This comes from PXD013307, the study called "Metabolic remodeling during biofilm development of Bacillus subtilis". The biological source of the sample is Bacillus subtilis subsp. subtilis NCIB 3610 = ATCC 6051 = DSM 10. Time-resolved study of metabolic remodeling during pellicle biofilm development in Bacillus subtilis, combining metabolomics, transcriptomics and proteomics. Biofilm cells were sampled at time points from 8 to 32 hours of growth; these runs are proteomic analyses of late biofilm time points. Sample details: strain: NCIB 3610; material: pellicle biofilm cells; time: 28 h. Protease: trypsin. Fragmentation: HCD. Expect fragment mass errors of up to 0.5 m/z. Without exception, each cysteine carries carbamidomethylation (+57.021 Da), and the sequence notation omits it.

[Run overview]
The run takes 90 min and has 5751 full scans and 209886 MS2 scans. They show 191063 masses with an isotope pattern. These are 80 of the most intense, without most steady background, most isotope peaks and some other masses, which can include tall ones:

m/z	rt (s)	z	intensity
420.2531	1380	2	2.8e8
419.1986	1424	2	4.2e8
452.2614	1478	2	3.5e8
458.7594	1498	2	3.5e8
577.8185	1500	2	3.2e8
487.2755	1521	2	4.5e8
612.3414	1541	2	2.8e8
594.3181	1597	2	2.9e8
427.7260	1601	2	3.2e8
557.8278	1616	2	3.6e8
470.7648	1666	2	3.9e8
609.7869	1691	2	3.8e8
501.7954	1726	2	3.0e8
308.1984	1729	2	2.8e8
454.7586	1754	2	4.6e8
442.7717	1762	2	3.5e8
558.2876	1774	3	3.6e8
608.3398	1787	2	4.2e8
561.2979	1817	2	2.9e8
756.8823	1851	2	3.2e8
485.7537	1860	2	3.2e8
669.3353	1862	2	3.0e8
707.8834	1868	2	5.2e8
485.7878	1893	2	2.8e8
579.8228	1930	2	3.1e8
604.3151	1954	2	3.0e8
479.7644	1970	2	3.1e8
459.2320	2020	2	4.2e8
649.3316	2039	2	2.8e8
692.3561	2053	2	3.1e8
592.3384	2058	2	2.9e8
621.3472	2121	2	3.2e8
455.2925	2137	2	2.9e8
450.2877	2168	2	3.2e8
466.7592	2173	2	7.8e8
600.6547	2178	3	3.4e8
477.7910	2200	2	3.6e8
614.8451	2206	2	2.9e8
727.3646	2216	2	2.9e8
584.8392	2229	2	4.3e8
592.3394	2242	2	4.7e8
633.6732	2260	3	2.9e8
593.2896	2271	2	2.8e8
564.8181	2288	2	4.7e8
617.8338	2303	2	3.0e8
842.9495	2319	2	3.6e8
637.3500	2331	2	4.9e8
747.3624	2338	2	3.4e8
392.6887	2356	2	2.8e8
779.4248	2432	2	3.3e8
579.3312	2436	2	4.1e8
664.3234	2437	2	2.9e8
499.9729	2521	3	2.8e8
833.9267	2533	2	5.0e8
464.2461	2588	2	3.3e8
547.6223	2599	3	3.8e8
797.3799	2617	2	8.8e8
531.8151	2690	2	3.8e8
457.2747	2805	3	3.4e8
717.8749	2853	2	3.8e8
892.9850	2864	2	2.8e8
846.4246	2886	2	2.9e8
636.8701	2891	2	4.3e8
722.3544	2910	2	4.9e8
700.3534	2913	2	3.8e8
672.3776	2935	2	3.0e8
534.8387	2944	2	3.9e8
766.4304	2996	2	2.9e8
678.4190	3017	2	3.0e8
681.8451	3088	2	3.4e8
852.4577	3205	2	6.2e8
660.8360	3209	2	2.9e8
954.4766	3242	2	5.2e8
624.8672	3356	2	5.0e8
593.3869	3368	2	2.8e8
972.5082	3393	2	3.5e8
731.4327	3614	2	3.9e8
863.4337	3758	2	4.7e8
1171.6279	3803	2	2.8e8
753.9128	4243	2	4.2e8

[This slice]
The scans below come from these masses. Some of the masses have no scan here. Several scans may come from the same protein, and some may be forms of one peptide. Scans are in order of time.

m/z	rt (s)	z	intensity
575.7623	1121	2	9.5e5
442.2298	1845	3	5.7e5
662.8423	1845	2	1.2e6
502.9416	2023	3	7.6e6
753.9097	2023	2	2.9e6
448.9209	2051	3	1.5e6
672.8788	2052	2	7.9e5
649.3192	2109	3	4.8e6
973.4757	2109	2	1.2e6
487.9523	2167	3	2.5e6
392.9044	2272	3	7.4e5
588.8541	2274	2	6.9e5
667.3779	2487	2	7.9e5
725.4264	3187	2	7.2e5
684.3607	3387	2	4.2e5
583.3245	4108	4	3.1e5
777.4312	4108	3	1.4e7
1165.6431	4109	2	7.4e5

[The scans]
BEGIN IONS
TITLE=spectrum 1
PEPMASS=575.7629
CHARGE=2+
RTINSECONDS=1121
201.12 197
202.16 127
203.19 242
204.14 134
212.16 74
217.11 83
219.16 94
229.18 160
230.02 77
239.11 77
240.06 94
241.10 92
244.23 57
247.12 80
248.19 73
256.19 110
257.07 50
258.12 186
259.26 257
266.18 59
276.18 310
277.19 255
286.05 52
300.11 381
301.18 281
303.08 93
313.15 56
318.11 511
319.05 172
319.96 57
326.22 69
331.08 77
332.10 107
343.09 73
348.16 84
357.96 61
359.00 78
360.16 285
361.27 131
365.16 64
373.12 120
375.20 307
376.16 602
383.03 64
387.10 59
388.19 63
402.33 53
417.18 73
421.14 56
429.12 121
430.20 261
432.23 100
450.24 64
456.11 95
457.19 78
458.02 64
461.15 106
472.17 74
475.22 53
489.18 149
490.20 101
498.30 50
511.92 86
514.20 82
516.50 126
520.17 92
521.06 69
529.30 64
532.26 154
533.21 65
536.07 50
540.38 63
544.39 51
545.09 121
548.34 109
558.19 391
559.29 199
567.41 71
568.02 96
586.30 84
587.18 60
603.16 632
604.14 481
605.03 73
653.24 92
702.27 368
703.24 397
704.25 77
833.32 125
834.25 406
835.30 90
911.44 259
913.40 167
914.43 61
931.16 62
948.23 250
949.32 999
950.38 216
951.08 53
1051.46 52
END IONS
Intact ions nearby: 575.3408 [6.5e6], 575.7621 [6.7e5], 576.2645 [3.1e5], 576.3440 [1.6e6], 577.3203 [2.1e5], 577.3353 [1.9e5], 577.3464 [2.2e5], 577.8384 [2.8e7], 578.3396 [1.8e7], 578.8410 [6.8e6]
What it could be: {"TTDMVNEGQR": "99%"}
Source protein: 33 kDa chaperonin (hslO, P37565)
Ions assigned:
| m/z | ion |
|---|---|
| 203.19 | b2+ |
| 286.05 | y2-NH3+ |
| 300.11 | b3-H2O+ |
| 303.08 | y2+ |
| 318.11 | b3+ |
| 360.16 | y3+ |
| 421.14 | a4+ |
| 472.17 | y4-NH3+ |
| 489.18 | y4+ |
| 548.34 | b5+ |
| 603.16 | y5+ |
| 702.27 | y6+ |
| 833.32 | y7+ |
| 948.23 | y8+ |

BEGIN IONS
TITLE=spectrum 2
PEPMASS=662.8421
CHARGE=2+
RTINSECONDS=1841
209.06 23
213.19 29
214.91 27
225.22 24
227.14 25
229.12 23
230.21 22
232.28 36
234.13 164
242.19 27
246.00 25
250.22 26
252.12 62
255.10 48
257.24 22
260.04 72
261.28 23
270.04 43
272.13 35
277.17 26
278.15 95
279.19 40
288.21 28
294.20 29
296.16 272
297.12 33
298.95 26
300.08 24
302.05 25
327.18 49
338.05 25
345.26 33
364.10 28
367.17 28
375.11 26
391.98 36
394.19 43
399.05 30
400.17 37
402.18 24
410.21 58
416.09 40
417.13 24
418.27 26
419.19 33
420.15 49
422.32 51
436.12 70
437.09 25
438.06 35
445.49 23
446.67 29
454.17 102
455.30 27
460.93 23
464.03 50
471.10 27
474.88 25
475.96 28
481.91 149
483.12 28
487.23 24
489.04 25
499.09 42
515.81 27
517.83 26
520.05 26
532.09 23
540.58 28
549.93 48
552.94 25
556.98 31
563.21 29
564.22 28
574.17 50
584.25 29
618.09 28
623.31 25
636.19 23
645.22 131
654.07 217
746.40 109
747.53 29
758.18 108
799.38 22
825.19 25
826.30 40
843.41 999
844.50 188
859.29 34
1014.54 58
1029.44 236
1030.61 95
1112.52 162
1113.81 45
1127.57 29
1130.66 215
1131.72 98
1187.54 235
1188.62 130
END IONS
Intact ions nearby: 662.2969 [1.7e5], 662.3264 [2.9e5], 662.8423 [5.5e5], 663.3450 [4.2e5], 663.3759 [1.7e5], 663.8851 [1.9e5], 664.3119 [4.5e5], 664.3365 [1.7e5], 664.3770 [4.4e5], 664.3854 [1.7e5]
What it could be: {"HGTWPTASAALGR": "99%"}
Source protein: 33 kDa chaperonin (hslO, P37565)
Ions assigned:
| m/z | ion |
|---|---|
| 278.15 | b3-H2O+ |
| 296.16 | b3+ |
| 327.18 | y3-H2O+ |
| 345.26 | y3+ |
| 416.09 | y4+ |
| 454.17 | a4+ |
| 481.91 | b4+ or b10-H2O++ |
| 487.23 | y5+ |
| 574.17 | y6+ |
| 645.22 | y7+ |
| 654.07 | precursor-H2O++ |
| 746.40 | y8+ |
| 747.53 | y8+ 13C |
| 843.41 | y9+ |
| 844.50 | y9+ 13C |
| 1029.44 | y10+ |
| 1030.61 | y10+ 13C |
| 1112.52 | y11-H2O+ |
| 1130.66 | y11+ |
| 1131.72 | y11+ 13C |
| 1187.54 | y12+ |
| 1188.62 | y12+ 13C |

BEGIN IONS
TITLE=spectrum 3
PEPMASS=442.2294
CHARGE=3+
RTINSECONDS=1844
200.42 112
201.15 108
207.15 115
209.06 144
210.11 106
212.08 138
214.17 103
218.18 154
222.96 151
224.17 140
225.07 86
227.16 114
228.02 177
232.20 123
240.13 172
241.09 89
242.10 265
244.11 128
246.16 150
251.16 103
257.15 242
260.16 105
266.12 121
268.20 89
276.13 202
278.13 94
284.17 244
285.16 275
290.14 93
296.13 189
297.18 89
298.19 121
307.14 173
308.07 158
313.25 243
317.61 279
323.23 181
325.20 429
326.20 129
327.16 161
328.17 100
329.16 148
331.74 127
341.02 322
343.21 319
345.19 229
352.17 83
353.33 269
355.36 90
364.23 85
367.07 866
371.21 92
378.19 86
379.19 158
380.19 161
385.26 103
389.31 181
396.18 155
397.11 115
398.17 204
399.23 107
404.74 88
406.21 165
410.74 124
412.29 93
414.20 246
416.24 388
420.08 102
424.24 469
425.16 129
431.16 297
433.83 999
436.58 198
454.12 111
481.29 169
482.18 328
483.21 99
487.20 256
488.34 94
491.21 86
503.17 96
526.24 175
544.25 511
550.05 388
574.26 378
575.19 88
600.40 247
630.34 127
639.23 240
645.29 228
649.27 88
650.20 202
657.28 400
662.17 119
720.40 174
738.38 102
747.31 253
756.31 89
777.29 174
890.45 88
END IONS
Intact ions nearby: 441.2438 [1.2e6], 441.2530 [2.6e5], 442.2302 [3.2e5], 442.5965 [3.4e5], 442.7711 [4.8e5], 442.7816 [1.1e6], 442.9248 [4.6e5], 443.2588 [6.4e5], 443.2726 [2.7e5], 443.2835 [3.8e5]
The same neutral mass as scan 2, in a different charge state and at about the same time. The peaks in common include that scan's b3+, y3+, y4+, y5+, y6+ and y7+.
What it could be: {"HGTWPTASAALGR": "99%"}
Source protein: 33 kDa chaperonin (hslO, P37565)
Ions assigned:
| m/z | ion |
|---|---|
| 232.20 | y2+ |
| 296.13 | b3+ |
| 323.23 | y7++ |
| 341.02 | b6++ |
| 345.19 | y3+ |
| 416.24 | y4+ |
| 482.18 | b4+ |
| 483.21 | b4+ 13C |
| 487.20 | y5+ |
| 488.34 | y5+ 13C |
| 574.26 | y6+ |
| 575.19 | y6+ 13C |
| 645.29 | y7+ |

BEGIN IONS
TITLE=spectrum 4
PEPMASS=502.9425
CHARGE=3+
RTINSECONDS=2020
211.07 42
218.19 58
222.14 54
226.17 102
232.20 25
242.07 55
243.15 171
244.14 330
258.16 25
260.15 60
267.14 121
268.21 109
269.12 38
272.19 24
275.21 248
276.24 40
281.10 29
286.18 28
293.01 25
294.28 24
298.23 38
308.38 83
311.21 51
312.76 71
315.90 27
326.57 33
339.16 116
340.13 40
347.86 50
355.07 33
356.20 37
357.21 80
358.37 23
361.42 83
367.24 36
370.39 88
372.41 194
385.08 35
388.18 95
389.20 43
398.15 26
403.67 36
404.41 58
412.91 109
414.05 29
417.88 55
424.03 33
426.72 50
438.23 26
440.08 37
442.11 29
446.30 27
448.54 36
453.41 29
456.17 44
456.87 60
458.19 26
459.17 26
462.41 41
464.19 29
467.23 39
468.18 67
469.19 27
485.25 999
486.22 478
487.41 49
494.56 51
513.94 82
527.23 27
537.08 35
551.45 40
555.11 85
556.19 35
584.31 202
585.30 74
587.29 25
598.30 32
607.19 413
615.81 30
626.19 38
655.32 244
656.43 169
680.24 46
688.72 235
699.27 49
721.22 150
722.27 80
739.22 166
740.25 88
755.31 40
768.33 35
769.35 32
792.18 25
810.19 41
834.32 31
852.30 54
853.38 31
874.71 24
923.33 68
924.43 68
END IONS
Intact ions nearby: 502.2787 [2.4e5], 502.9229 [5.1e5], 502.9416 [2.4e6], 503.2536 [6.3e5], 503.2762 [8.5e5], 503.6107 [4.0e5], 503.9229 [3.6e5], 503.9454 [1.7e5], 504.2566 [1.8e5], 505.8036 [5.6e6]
What it could be: {"IGHCSPSIAVPIGAK": "99%"}
Source protein: Probable murein peptide carboxypeptidase (ykfA, O34851)
Ions assigned:
| m/z | ion |
|---|---|
| 243.15 | y5++ |
| 275.21 | y3+ |
| 370.39 | b7++ |
| 388.18 | y4+ |
| 485.25 | y5+ |
| 555.11 | b5+ |
| 556.19 | b5+ 13C |
| 584.31 | y6+ |
| 585.30 | y6+ 13C |
| 655.32 | y7+ |
| 721.22 | b7-H2O+ |
| 722.27 | b7-H2O+ 13C |
| 739.22 | b7+ |
| 740.25 | b7+ 13C |
| 852.30 | b8+ |
| 853.38 | b8+ 13C |
| 923.33 | b9+ |

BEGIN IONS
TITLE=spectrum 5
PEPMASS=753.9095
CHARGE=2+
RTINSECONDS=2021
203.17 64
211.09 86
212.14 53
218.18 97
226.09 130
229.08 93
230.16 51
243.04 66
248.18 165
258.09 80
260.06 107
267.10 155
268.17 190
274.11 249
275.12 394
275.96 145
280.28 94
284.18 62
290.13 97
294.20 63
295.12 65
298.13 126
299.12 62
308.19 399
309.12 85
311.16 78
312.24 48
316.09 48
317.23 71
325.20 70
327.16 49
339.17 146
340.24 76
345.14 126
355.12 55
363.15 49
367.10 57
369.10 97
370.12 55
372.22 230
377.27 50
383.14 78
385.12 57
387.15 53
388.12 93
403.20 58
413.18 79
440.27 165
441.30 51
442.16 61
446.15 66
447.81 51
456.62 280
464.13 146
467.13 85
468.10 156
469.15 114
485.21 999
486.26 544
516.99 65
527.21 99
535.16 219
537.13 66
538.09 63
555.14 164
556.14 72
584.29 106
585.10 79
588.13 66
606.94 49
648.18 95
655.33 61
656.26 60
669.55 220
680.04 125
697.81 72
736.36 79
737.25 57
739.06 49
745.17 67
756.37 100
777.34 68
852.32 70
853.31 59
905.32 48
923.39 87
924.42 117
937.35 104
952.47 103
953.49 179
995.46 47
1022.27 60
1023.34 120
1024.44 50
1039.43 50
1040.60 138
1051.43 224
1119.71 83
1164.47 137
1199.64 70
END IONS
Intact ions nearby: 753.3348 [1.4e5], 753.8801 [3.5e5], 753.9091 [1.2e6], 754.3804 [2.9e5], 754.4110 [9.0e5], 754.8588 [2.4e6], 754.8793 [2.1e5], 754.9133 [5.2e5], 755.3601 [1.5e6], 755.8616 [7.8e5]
Same neutral mass as scan 4, in a different charge state and at about the same time. The peaks in common include scan 4's b5+, b8+, b9+, y3+, y4+, y5+, y6+ and y7+.
What it could be: {"IGHCSPSIAVPIGAK": "99%"}
Source protein: Probable murein peptide carboxypeptidase (ykfA, O34851)
Ions assigned:
| m/z | ion |
|---|---|
| 218.18 | y2+ |
| 258.09 | y3-NH3+ |
| 275.12 | y3+ |
| 290.13 | b3-H2O+ |
| 308.19 | b3+ |
| 388.12 | y4+ |
| 467.13 | y5-H2O+ |
| 468.10 | b4+ |
| 485.21 | y5+ |
| 527.21 | a5+ |
| 537.13 | b5-H2O+ |
| 555.14 | b5+ |
| 556.14 | b5+ 13C |
| 584.29 | y6+ |
| 655.33 | y7+ |
| 852.32 | b8+ |
| 905.32 | b9-H2O+ |
| 923.39 | b9+ |
| 952.47 | y10+ |
| 1199.64 | y12+ |

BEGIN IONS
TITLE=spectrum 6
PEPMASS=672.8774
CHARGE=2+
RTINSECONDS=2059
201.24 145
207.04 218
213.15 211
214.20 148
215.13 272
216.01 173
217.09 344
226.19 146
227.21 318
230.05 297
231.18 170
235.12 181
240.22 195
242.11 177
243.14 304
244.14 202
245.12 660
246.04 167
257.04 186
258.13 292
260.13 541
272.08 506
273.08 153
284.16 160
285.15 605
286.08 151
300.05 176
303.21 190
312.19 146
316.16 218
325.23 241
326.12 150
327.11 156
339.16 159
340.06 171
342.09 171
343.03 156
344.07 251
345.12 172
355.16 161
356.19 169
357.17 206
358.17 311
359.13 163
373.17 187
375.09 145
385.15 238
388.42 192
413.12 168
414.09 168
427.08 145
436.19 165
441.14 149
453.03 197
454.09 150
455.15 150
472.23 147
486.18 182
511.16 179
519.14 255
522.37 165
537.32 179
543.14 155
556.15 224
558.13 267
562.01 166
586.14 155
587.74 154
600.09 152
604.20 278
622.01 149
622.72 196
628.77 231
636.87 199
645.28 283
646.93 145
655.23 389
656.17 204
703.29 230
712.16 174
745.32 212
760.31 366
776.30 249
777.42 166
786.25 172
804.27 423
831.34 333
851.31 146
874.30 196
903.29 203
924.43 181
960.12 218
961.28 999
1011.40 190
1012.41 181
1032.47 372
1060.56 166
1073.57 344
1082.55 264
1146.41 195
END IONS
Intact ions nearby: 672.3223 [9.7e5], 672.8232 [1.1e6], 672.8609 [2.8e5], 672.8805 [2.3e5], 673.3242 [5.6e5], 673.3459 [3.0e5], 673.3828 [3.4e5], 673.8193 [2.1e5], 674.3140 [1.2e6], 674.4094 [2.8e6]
What it could be: {"TAVIEAGVSEGALK": "90%"}
Source protein: Probable murein peptide carboxypeptidase (ykfA, O34851)
Ions assigned:
| m/z | ion |
|---|---|
| 242.11 | y2-H2O+ |
| 260.13 | y2+ |
| 272.08 | b3+ |
| 357.17 | a4+ |
| 385.15 | b4+ |
| 486.18 | a5+ |
| 537.32 | y11++ |
| 604.20 | y6+ |
| 703.29 | y7+ |
| 760.31 | y8+ |
| 831.34 | y9+ |
| 1073.57 | y11+ |

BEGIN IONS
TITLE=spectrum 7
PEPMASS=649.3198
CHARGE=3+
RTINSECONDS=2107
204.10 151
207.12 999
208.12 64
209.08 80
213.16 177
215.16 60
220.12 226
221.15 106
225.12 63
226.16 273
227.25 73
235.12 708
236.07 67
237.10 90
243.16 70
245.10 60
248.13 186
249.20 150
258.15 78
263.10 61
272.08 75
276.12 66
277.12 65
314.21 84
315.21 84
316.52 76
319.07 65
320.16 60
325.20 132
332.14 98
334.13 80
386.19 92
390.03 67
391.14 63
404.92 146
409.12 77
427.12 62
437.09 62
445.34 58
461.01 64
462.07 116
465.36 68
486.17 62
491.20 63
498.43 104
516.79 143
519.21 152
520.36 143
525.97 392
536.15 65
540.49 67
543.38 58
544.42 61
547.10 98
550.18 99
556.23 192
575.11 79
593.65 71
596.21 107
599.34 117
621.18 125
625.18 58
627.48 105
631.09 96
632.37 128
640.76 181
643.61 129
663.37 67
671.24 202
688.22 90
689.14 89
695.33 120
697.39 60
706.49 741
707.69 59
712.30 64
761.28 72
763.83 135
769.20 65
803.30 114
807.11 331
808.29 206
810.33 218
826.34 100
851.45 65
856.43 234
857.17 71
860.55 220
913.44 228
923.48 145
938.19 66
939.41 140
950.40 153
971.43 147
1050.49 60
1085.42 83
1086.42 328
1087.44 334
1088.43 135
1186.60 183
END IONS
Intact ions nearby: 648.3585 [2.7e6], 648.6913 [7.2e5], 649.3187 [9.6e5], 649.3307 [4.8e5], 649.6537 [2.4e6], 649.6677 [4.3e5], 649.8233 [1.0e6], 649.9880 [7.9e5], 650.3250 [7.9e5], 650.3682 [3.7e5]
What it could be: {"AYVSNPQVHFDLNEQGK": "99%"}
Source protein: 33 kDa chaperonin (hslO, P37565)
Ions assigned:
| m/z | ion |
|---|---|
| 204.10 | y2+ |
| 207.12 | a2+ |
| 235.12 | b2+ |
| 332.14 | y3+ |
| 334.13 | b3+ |
| 544.42 | y9++ |
| 632.37 | b6+ |
| 643.61 | precursor-H2O+++ |
| 688.22 | y6+ |
| 706.49 | y12++ |
| 763.83 | y13++ |
| 803.30 | y7+ |
| 807.11 | y14++ |
| 856.43 | y15++ |
| 950.40 | y8+ |
| 1087.44 | y9+ |
| 1088.43 | y9+ 13C |
| 1186.60 | y10+ |

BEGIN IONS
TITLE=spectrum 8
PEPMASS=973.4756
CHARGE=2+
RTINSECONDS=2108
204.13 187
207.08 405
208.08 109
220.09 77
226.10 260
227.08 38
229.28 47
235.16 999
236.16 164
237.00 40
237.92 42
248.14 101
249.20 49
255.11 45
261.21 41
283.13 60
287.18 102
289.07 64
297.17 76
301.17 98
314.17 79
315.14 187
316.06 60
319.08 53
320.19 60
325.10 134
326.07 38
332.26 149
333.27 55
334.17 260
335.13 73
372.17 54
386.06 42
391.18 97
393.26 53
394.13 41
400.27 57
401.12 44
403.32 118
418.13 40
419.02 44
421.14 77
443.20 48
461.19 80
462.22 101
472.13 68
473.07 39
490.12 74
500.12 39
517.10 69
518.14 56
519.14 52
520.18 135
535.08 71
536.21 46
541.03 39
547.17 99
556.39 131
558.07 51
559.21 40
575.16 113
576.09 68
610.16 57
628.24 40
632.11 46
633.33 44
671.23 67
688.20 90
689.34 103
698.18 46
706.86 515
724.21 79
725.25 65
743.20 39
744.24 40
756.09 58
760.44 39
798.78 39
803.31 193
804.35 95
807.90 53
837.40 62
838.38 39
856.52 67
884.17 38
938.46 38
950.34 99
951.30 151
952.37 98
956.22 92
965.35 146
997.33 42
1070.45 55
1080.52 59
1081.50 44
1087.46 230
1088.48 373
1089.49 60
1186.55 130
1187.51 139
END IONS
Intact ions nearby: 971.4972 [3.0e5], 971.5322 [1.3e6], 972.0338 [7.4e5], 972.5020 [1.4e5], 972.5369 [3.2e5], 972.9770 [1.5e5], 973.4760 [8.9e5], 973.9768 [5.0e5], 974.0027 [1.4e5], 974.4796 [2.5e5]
The same neutral mass as scan 7, at another charge and at about the same time. The peaks in common include scan 7's b3+, y2+, y3+, y6+, y7+, y8+, y9+ and y10+.
What it could be: {"AYVSNPQVHFDLNEQGK": "99%"}
Source protein: 33 kDa chaperonin (hslO, P37565)
Ions assigned:
| m/z | ion |
|---|---|
| 204.13 | y2+ |
| 207.08 | a2+ |
| 235.16 | b2+ |
| 314.17 | y3-H2O+ |
| 315.14 | y3-NH3+ |
| 332.26 | y3+ |
| 334.17 | b3+ |
| 393.26 | a4+ |
| 403.32 | b4-H2O+ |
| 421.14 | b4+ |
| 443.20 | y4-H2O+ |
| 461.19 | y4+ |
| 575.16 | y5+ |
| 688.20 | y6+ |
| 760.44 | b7+ |
| 803.31 | y7+ |
| 804.35 | y7+ 13C |
| 950.34 | y8+ |
| 1070.45 | y9-NH3+ |
| 1087.46 | y9+ |
| 1186.55 | y10+ |

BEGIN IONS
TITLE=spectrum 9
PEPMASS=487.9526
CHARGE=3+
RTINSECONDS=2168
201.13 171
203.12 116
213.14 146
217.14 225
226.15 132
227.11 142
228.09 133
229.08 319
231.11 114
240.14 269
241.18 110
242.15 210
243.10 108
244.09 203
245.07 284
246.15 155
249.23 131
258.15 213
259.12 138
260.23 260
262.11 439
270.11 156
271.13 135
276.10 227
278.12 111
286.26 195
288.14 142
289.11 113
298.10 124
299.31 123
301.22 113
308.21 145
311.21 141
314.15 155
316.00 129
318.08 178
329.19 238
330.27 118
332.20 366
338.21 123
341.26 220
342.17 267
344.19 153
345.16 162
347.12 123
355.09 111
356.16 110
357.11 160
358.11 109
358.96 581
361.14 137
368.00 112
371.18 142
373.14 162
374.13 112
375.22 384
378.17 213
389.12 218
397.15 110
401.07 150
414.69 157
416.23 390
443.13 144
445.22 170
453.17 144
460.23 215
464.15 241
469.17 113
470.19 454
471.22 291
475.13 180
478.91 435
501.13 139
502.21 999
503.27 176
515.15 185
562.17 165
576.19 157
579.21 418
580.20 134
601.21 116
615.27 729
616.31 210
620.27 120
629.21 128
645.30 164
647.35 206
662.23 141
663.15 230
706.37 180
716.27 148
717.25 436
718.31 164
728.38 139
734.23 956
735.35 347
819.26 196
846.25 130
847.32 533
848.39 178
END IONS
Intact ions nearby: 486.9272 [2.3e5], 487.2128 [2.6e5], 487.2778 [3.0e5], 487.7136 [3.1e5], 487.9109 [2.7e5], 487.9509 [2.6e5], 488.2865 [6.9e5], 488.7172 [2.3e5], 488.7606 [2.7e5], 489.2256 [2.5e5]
What it could be: {"ERFETAILGLGKK": "99%"}
Source protein: 33 kDa chaperonin (hslO, P37565)
Ions assigned:
| m/z | ion |
|---|---|
| 308.21 | y6++ |
| 314.15 | y3-H2O+ |
| 332.20 | y3+ |
| 445.22 | y4+ |
| 502.21 | y5+ |
| 503.27 | y5+ 13C |
| 562.17 | b4+ |
| 615.27 | y6+ |
| 616.31 | y6+ 13C |
| 663.15 | b5+ |
| 728.38 | y7+ |
| 734.23 | b6+ |
| 735.35 | b6+ 13C |
| 847.32 | b7+ |
| 848.39 | b7+ 13C |

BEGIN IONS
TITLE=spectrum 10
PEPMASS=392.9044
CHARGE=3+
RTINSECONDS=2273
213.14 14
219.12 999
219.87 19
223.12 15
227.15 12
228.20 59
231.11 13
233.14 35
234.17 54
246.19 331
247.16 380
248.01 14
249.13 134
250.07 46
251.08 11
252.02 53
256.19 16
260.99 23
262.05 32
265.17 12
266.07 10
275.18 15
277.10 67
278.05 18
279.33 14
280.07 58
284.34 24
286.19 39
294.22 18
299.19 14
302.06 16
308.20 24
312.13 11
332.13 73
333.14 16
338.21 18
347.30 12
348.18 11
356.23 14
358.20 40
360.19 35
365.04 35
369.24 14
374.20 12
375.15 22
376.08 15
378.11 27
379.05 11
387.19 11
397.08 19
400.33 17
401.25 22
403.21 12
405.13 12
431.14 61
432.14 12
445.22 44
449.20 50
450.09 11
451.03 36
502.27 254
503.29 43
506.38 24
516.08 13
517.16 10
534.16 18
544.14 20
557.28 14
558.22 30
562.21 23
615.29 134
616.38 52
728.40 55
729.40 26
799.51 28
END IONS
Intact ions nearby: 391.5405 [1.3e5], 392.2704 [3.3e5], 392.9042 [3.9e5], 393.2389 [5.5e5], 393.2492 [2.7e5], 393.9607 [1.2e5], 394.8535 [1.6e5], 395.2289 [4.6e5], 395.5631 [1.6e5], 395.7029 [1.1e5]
Compared with scan 9, this peptide measures about 285.14 Da lighter. Recurring here: scan 9's y3+, y4+, y5+, y6+, y6++ and y7+. Shifted by that mass: scan 9's b4+ to 277.10 (b2+ here), b5+ to 378.11 (b3+ here), b6+ to 449.20 (b4+ here), b7+ to 562.21 (b5+ here).
What it could be: {"FETAILGLGKK": "99%"}
Source protein: 33 kDa chaperonin (hslO, P37565)
Ions assigned:
| m/z | ion |
|---|---|
| 249.13 | a2+ |
| 277.10 | b2+ |
| 308.20 | y6++ |
| 332.13 | y3+ |
| 378.11 | b3+ |
| 431.14 | b4-H2O+ |
| 432.14 | b4-H2O+ 13C |
| 445.22 | y4+ |
| 449.20 | b4+ |
| 450.09 | b4+ 13C |
| 502.27 | y5+ |
| 503.29 | y5+ 13C |
| 562.21 | b5+ |
| 615.29 | y6+ |
| 616.38 | y6+ 13C |
| 728.40 | y7+ |
| 729.40 | y7+ 13C |
| 799.51 | y8+ |

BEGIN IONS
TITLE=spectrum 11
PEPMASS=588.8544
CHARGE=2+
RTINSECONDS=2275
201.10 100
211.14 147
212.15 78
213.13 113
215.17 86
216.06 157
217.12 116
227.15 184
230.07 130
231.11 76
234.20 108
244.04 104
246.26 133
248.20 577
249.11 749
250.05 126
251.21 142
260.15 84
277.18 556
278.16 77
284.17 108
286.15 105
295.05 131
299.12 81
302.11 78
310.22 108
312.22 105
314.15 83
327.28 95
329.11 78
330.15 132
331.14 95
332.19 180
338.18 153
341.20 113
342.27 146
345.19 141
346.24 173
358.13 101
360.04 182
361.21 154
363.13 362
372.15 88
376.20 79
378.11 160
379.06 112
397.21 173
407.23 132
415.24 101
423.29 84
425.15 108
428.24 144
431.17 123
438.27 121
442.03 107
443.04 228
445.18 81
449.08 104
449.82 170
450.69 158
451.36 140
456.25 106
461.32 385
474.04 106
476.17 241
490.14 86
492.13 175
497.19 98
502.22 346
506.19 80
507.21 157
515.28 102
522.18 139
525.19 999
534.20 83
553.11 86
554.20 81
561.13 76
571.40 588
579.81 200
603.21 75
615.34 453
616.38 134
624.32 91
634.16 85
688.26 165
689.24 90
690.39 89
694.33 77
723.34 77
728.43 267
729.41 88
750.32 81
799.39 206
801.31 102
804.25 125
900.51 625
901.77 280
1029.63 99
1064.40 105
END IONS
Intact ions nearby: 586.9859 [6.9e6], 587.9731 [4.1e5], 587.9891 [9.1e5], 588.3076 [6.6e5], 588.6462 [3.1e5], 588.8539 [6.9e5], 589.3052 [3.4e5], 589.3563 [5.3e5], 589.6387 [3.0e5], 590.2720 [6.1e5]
Same neutral mass as scan 10, in a different charge state and at about the same time. Recurring here: scan 10's b3+, b4+, y3+, y4+, y5+, y6+, y7+ and y8+.
What it could be: {"FETAILGLGKK": "99%"}
Source protein: 33 kDa chaperonin (hslO, P37565)
Ions assigned:
| m/z | ion |
|---|---|
| 249.11 | a2+ |
| 277.18 | b2+ |
| 314.15 | y3-H2O+ |
| 332.19 | y3+ |
| 360.04 | b3-H2O+ |
| 378.11 | b3+ |
| 428.24 | y4-NH3+ |
| 431.17 | b4-H2O+ |
| 445.18 | y4+ |
| 449.08 | b4+ |
| 502.22 | y5+ |
| 579.81 | precursor-H2O++ |
| 615.34 | y6+ |
| 616.38 | y6+ 13C |
| 728.43 | y7+ |
| 729.41 | y7+ 13C |
| 799.39 | y8+ |
| 900.51 | y9+ |
| 1029.63 | y10+ |

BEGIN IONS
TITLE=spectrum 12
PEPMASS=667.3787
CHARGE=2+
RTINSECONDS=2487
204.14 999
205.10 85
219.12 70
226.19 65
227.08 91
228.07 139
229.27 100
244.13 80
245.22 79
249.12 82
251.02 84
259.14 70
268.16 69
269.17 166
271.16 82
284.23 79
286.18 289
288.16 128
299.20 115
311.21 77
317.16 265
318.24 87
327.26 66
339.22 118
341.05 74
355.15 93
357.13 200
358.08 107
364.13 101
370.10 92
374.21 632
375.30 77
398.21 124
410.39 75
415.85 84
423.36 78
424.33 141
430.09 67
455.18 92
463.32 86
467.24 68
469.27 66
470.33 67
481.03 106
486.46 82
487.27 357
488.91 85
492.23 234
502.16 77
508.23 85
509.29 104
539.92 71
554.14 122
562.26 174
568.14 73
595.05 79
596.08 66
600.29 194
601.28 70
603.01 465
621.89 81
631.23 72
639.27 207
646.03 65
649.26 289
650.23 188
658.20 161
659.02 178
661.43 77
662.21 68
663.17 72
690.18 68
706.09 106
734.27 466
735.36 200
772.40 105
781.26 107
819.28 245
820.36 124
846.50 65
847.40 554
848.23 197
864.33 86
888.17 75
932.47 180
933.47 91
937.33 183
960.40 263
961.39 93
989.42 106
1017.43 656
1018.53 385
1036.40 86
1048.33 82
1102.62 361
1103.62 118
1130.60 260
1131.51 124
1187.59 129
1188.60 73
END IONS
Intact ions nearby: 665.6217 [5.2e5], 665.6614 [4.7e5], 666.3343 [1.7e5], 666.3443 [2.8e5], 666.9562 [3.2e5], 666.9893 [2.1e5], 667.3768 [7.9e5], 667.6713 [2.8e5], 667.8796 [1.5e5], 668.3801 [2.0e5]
Compared with scan 9, this peptide measures about 128.09 Da lighter. Shared peaks include that scan's b4+, b5+, b6+ and b7+. Moved by the same mass: that scan's y3+ to 204.14 (y2+ here), y4+ to 317.16 (y3+ here), y5+ to 374.21 (y4+ here), y6+ to 487.27 (y5+ here), y7+ to 600.29 (y6+ here).
What it could be: {"ERFETAILGLGK": "99%"}
Source protein: 33 kDa chaperonin (hslO, P37565)
Ions assigned:
| m/z | ion |
|---|---|
| 204.14 | y2+ |
| 268.16 | b2-H2O+ |
| 269.17 | b2-NH3+ |
| 286.18 | b2+ |
| 299.20 | y3-H2O+ |
| 317.16 | y3+ |
| 357.13 | y4-NH3+ |
| 374.21 | y4+ |
| 375.30 | y4+ 13C |
| 469.27 | y5-H2O+ |
| 470.33 | y5-NH3+ |
| 487.27 | y5+ |
| 562.26 | b4+ |
| 600.29 | y6+ |
| 601.28 | y6+ 13C |
| 603.01 | y11++ |
| 658.20 | precursor-H2O++ |
| 663.17 | b5+ |
| 734.27 | b6+ |
| 735.36 | b6+ 13C |
| 772.40 | y8+ |
| 847.40 | b7+ |
| 848.23 | b7+ 13C |
| 960.40 | b8+ |
| 961.39 | b8+ 13C |
| 1017.43 | b9+ |
| 1018.53 | b9+ 13C |
| 1102.62 | a10+ |
| 1130.60 | b10+ |
| 1131.51 | b10+ 13C |
| 1187.59 | b11+ |
| 1188.60 | b11+ 13C |

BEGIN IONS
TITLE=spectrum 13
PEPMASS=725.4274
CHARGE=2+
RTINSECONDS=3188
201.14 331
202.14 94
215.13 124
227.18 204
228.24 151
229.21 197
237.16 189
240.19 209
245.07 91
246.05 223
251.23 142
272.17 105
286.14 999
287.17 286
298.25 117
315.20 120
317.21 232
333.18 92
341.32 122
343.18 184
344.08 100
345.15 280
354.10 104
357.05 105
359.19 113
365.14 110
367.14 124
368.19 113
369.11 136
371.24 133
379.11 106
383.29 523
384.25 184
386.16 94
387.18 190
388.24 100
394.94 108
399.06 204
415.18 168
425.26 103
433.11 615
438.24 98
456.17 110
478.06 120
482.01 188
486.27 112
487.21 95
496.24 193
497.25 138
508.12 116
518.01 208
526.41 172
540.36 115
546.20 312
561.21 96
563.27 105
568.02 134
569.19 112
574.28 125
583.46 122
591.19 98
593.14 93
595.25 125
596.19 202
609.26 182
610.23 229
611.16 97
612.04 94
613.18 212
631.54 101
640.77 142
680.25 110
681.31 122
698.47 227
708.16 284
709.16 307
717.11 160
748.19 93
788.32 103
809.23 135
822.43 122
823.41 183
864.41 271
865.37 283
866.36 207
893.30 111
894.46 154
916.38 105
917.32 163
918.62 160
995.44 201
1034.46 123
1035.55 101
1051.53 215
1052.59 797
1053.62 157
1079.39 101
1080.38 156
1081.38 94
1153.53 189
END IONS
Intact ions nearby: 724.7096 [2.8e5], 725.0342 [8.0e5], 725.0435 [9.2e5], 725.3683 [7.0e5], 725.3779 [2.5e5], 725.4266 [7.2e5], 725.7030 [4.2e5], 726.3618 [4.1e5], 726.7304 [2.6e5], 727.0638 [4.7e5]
What it could be: no reliable match

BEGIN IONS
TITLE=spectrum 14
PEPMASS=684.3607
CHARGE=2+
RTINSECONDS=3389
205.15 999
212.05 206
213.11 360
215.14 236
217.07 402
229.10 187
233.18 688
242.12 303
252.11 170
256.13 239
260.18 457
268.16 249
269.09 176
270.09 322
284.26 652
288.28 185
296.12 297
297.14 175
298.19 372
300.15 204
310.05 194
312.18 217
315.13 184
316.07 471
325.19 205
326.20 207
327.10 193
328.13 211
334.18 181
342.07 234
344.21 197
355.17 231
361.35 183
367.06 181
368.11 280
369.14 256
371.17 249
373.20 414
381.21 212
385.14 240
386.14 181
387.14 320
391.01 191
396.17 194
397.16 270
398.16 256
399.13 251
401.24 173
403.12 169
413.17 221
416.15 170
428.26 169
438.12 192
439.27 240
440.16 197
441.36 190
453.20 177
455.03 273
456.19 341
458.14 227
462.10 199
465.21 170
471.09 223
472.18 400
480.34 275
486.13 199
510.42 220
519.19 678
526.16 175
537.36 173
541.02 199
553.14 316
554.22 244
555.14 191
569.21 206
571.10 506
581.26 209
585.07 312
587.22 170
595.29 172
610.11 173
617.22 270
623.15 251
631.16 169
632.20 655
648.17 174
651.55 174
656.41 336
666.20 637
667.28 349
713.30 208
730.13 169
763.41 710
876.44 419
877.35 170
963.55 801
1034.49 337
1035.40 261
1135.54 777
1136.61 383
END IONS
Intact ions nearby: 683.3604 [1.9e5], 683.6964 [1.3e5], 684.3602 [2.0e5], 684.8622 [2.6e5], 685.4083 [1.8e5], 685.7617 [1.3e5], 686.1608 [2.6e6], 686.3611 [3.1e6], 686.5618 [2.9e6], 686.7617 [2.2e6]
What it could be: {"TMTASLMLGAMLK": "99%"}
Source protein: 33 kDa chaperonin (hslO, P37565)
Ions assigned:
| m/z | ion |
|---|---|
| 205.15 | a2+ |
| 233.18 | b2+ |
| 242.12 | y2-H2O+ |
| 260.18 | y2+ |
| 316.07 | b3-H2O+ |
| 334.18 | b3+ |
| 373.20 | y3-H2O+ |
| 387.14 | b4-H2O+ |
| 462.10 | y4+ |
| 519.19 | y5+ |
| 587.22 | b6-H2O+ |
| 632.20 | y6+ |
| 763.41 | y7+ |
| 876.44 | y8+ |
| 877.35 | y8+ 13C |
| 963.55 | y9+ |
| 1034.49 | y10+ |
| 1035.40 | y10+ 13C |
| 1135.54 | y11+ |
| 1136.61 | y11+ 13C |

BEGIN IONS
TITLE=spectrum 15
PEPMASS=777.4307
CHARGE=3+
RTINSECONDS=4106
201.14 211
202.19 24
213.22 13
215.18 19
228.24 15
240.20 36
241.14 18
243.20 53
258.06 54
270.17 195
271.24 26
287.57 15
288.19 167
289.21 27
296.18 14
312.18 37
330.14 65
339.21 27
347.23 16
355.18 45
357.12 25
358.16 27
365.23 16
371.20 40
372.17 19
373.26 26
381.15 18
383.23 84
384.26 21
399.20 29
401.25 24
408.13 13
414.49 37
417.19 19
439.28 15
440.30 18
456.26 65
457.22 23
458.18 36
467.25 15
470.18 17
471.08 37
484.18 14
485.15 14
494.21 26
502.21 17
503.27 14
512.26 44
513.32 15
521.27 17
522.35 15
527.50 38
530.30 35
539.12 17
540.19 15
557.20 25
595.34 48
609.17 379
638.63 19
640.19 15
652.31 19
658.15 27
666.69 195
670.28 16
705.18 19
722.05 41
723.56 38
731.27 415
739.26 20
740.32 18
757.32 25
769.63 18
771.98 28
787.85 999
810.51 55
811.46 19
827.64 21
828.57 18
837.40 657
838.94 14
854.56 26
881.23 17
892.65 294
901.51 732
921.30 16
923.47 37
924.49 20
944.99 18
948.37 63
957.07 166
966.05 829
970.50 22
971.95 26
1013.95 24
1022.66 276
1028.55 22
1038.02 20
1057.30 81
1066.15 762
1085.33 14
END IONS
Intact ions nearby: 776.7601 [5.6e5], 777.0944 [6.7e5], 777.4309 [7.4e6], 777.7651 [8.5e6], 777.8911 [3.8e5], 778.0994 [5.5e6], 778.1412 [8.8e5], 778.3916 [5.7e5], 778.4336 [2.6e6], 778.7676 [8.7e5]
What it could be: {"SLSLEQVLEDYIISAGRPALR": "95%"}
Source protein: Probable murein peptide carboxypeptidase (ykfA, O34851)
Ions assigned:
| m/z | ion |
|---|---|
| 201.14 | b2+ |
| 270.17 | b3-H2O+ or y2-H2O+ |
| 288.19 | y2+ or b3+ |
| 383.23 | b4-H2O+ |
| 384.26 | b4-H2O+ 13C |
| 401.25 | b4+ |
| 456.26 | y4+ |
| 457.22 | y4+ 13C |
| 512.26 | b5-H2O+ |
| 513.32 | b5-H2O+ 13C |
| 527.50 | y10++ |
| 530.30 | b5+ |
| 609.17 | y11++ |
| 666.69 | y12++ |
| 731.27 | y13++ |
| 757.32 | b7+ |
| 787.85 | y14++ |
| 827.64 | y8+ |
| 837.40 | y15++ |

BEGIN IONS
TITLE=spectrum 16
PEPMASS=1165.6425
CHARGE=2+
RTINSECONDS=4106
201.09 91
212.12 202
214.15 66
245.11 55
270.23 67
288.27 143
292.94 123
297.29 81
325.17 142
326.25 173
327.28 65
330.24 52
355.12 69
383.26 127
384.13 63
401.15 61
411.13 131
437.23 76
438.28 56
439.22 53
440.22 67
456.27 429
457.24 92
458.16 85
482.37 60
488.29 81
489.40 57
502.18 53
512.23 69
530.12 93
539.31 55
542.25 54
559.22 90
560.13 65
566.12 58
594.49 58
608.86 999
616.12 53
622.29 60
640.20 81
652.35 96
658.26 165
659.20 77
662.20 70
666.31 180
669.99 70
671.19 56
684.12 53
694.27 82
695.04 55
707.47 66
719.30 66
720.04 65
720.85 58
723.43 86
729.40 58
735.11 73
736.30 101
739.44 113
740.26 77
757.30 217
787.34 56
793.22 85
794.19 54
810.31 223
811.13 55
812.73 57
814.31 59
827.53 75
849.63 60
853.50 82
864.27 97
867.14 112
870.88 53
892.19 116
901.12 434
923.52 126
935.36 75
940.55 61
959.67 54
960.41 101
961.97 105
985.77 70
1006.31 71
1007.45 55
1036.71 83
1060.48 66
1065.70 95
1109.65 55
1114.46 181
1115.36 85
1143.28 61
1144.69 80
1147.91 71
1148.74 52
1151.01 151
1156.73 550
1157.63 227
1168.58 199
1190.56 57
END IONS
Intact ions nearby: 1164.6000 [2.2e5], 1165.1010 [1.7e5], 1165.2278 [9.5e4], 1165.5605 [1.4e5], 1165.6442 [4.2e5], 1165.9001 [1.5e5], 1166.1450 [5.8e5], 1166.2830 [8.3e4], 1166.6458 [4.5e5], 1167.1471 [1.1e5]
The same neutral mass as scan 15, at another charge and at about the same time. Recurring here: scan 15's b2+, b4+, b5+, b7+, y4+, y8+, y11++ and y12++.
What it could be: {"SLSLEQVLEDYIISAGRPALR": "99%"}
Source protein: Probable murein peptide carboxypeptidase (ykfA, O34851)
Ions assigned:
| m/z | ion |
|---|---|
| 201.09 | b2+ |
| 288.27 | y2+ or b3+ |
| 383.26 | b4-H2O+ |
| 401.15 | b4+ |
| 456.27 | y4+ |
| 457.24 | y4+ 13C |
| 502.18 | a5+ |
| 512.23 | b5-H2O+ |
| 530.12 | b5+ |
| 608.86 | y11++ |
| 640.20 | b6-H2O+ |
| 652.35 | y6-NH3+ |
| 658.26 | b6+ |
| 659.20 | b6+ 13C |
| 666.31 | y12++ |
| 723.43 | y7-NH3+ |
| 729.40 | a7+ |
| 739.44 | b7-H2O+ |
| 757.30 | b7+ |
| 827.53 | y8+ |
| 853.50 | b8-NH3+ |
| 901.12 | y16++ |
| 923.52 | y9-NH3+ |
| 940.55 | y9+ |
| 1065.70 | y19++ |
| 1114.46 | b10+ |
| 1115.36 | b10+ 13C |
| 1156.73 | precursor-H2O++ |

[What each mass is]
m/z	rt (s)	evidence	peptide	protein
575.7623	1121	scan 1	TTDMVNEGQR	hslO
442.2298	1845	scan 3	HGTWPTASAALGR	hslO
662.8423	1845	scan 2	HGTWPTASAALGR	hslO
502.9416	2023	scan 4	IGHCSPSIAVPIGAK	ykfA
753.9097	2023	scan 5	IGHCSPSIAVPIGAK	ykfA
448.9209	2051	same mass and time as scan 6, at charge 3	TAVIEAGVSEGALK	ykfA
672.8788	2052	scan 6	TAVIEAGVSEGALK	ykfA
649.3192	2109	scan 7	AYVSNPQVHFDLNEQGK	hslO
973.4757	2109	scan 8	AYVSNPQVHFDLNEQGK	hslO
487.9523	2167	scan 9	ERFETAILGLGKK	hslO
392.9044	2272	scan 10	FETAILGLGKK	hslO
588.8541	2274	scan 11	FETAILGLGKK	hslO
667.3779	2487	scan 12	ERFETAILGLGK	hslO
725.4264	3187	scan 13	unassigned	-
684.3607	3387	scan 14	TMTASLMLGAMLK	hslO
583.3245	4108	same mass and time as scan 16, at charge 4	SLSLEQVLEDYIISAGRPALR	ykfA
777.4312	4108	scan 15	SLSLEQVLEDYIISAGRPALR	ykfA
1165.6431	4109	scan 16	SLSLEQVLEDYIISAGRPALR	ykfA

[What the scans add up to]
- Scans 1, 2, 3, 7, 8, 9, 10, 11, 12 and 14: 7 peptides of 33 kDa chaperonin (hslO, P37565). These scans cover residues 21-30, 32-57, 87-103 and 240-252 of its 291 residues.
- Scans 4, 5, 6, 15 and 16: 3 peptides of Probable murein peptide carboxypeptidase (ykfA, O34851). These scans cover residues 258-278, 282-296 and 305-318 of its 319 residues.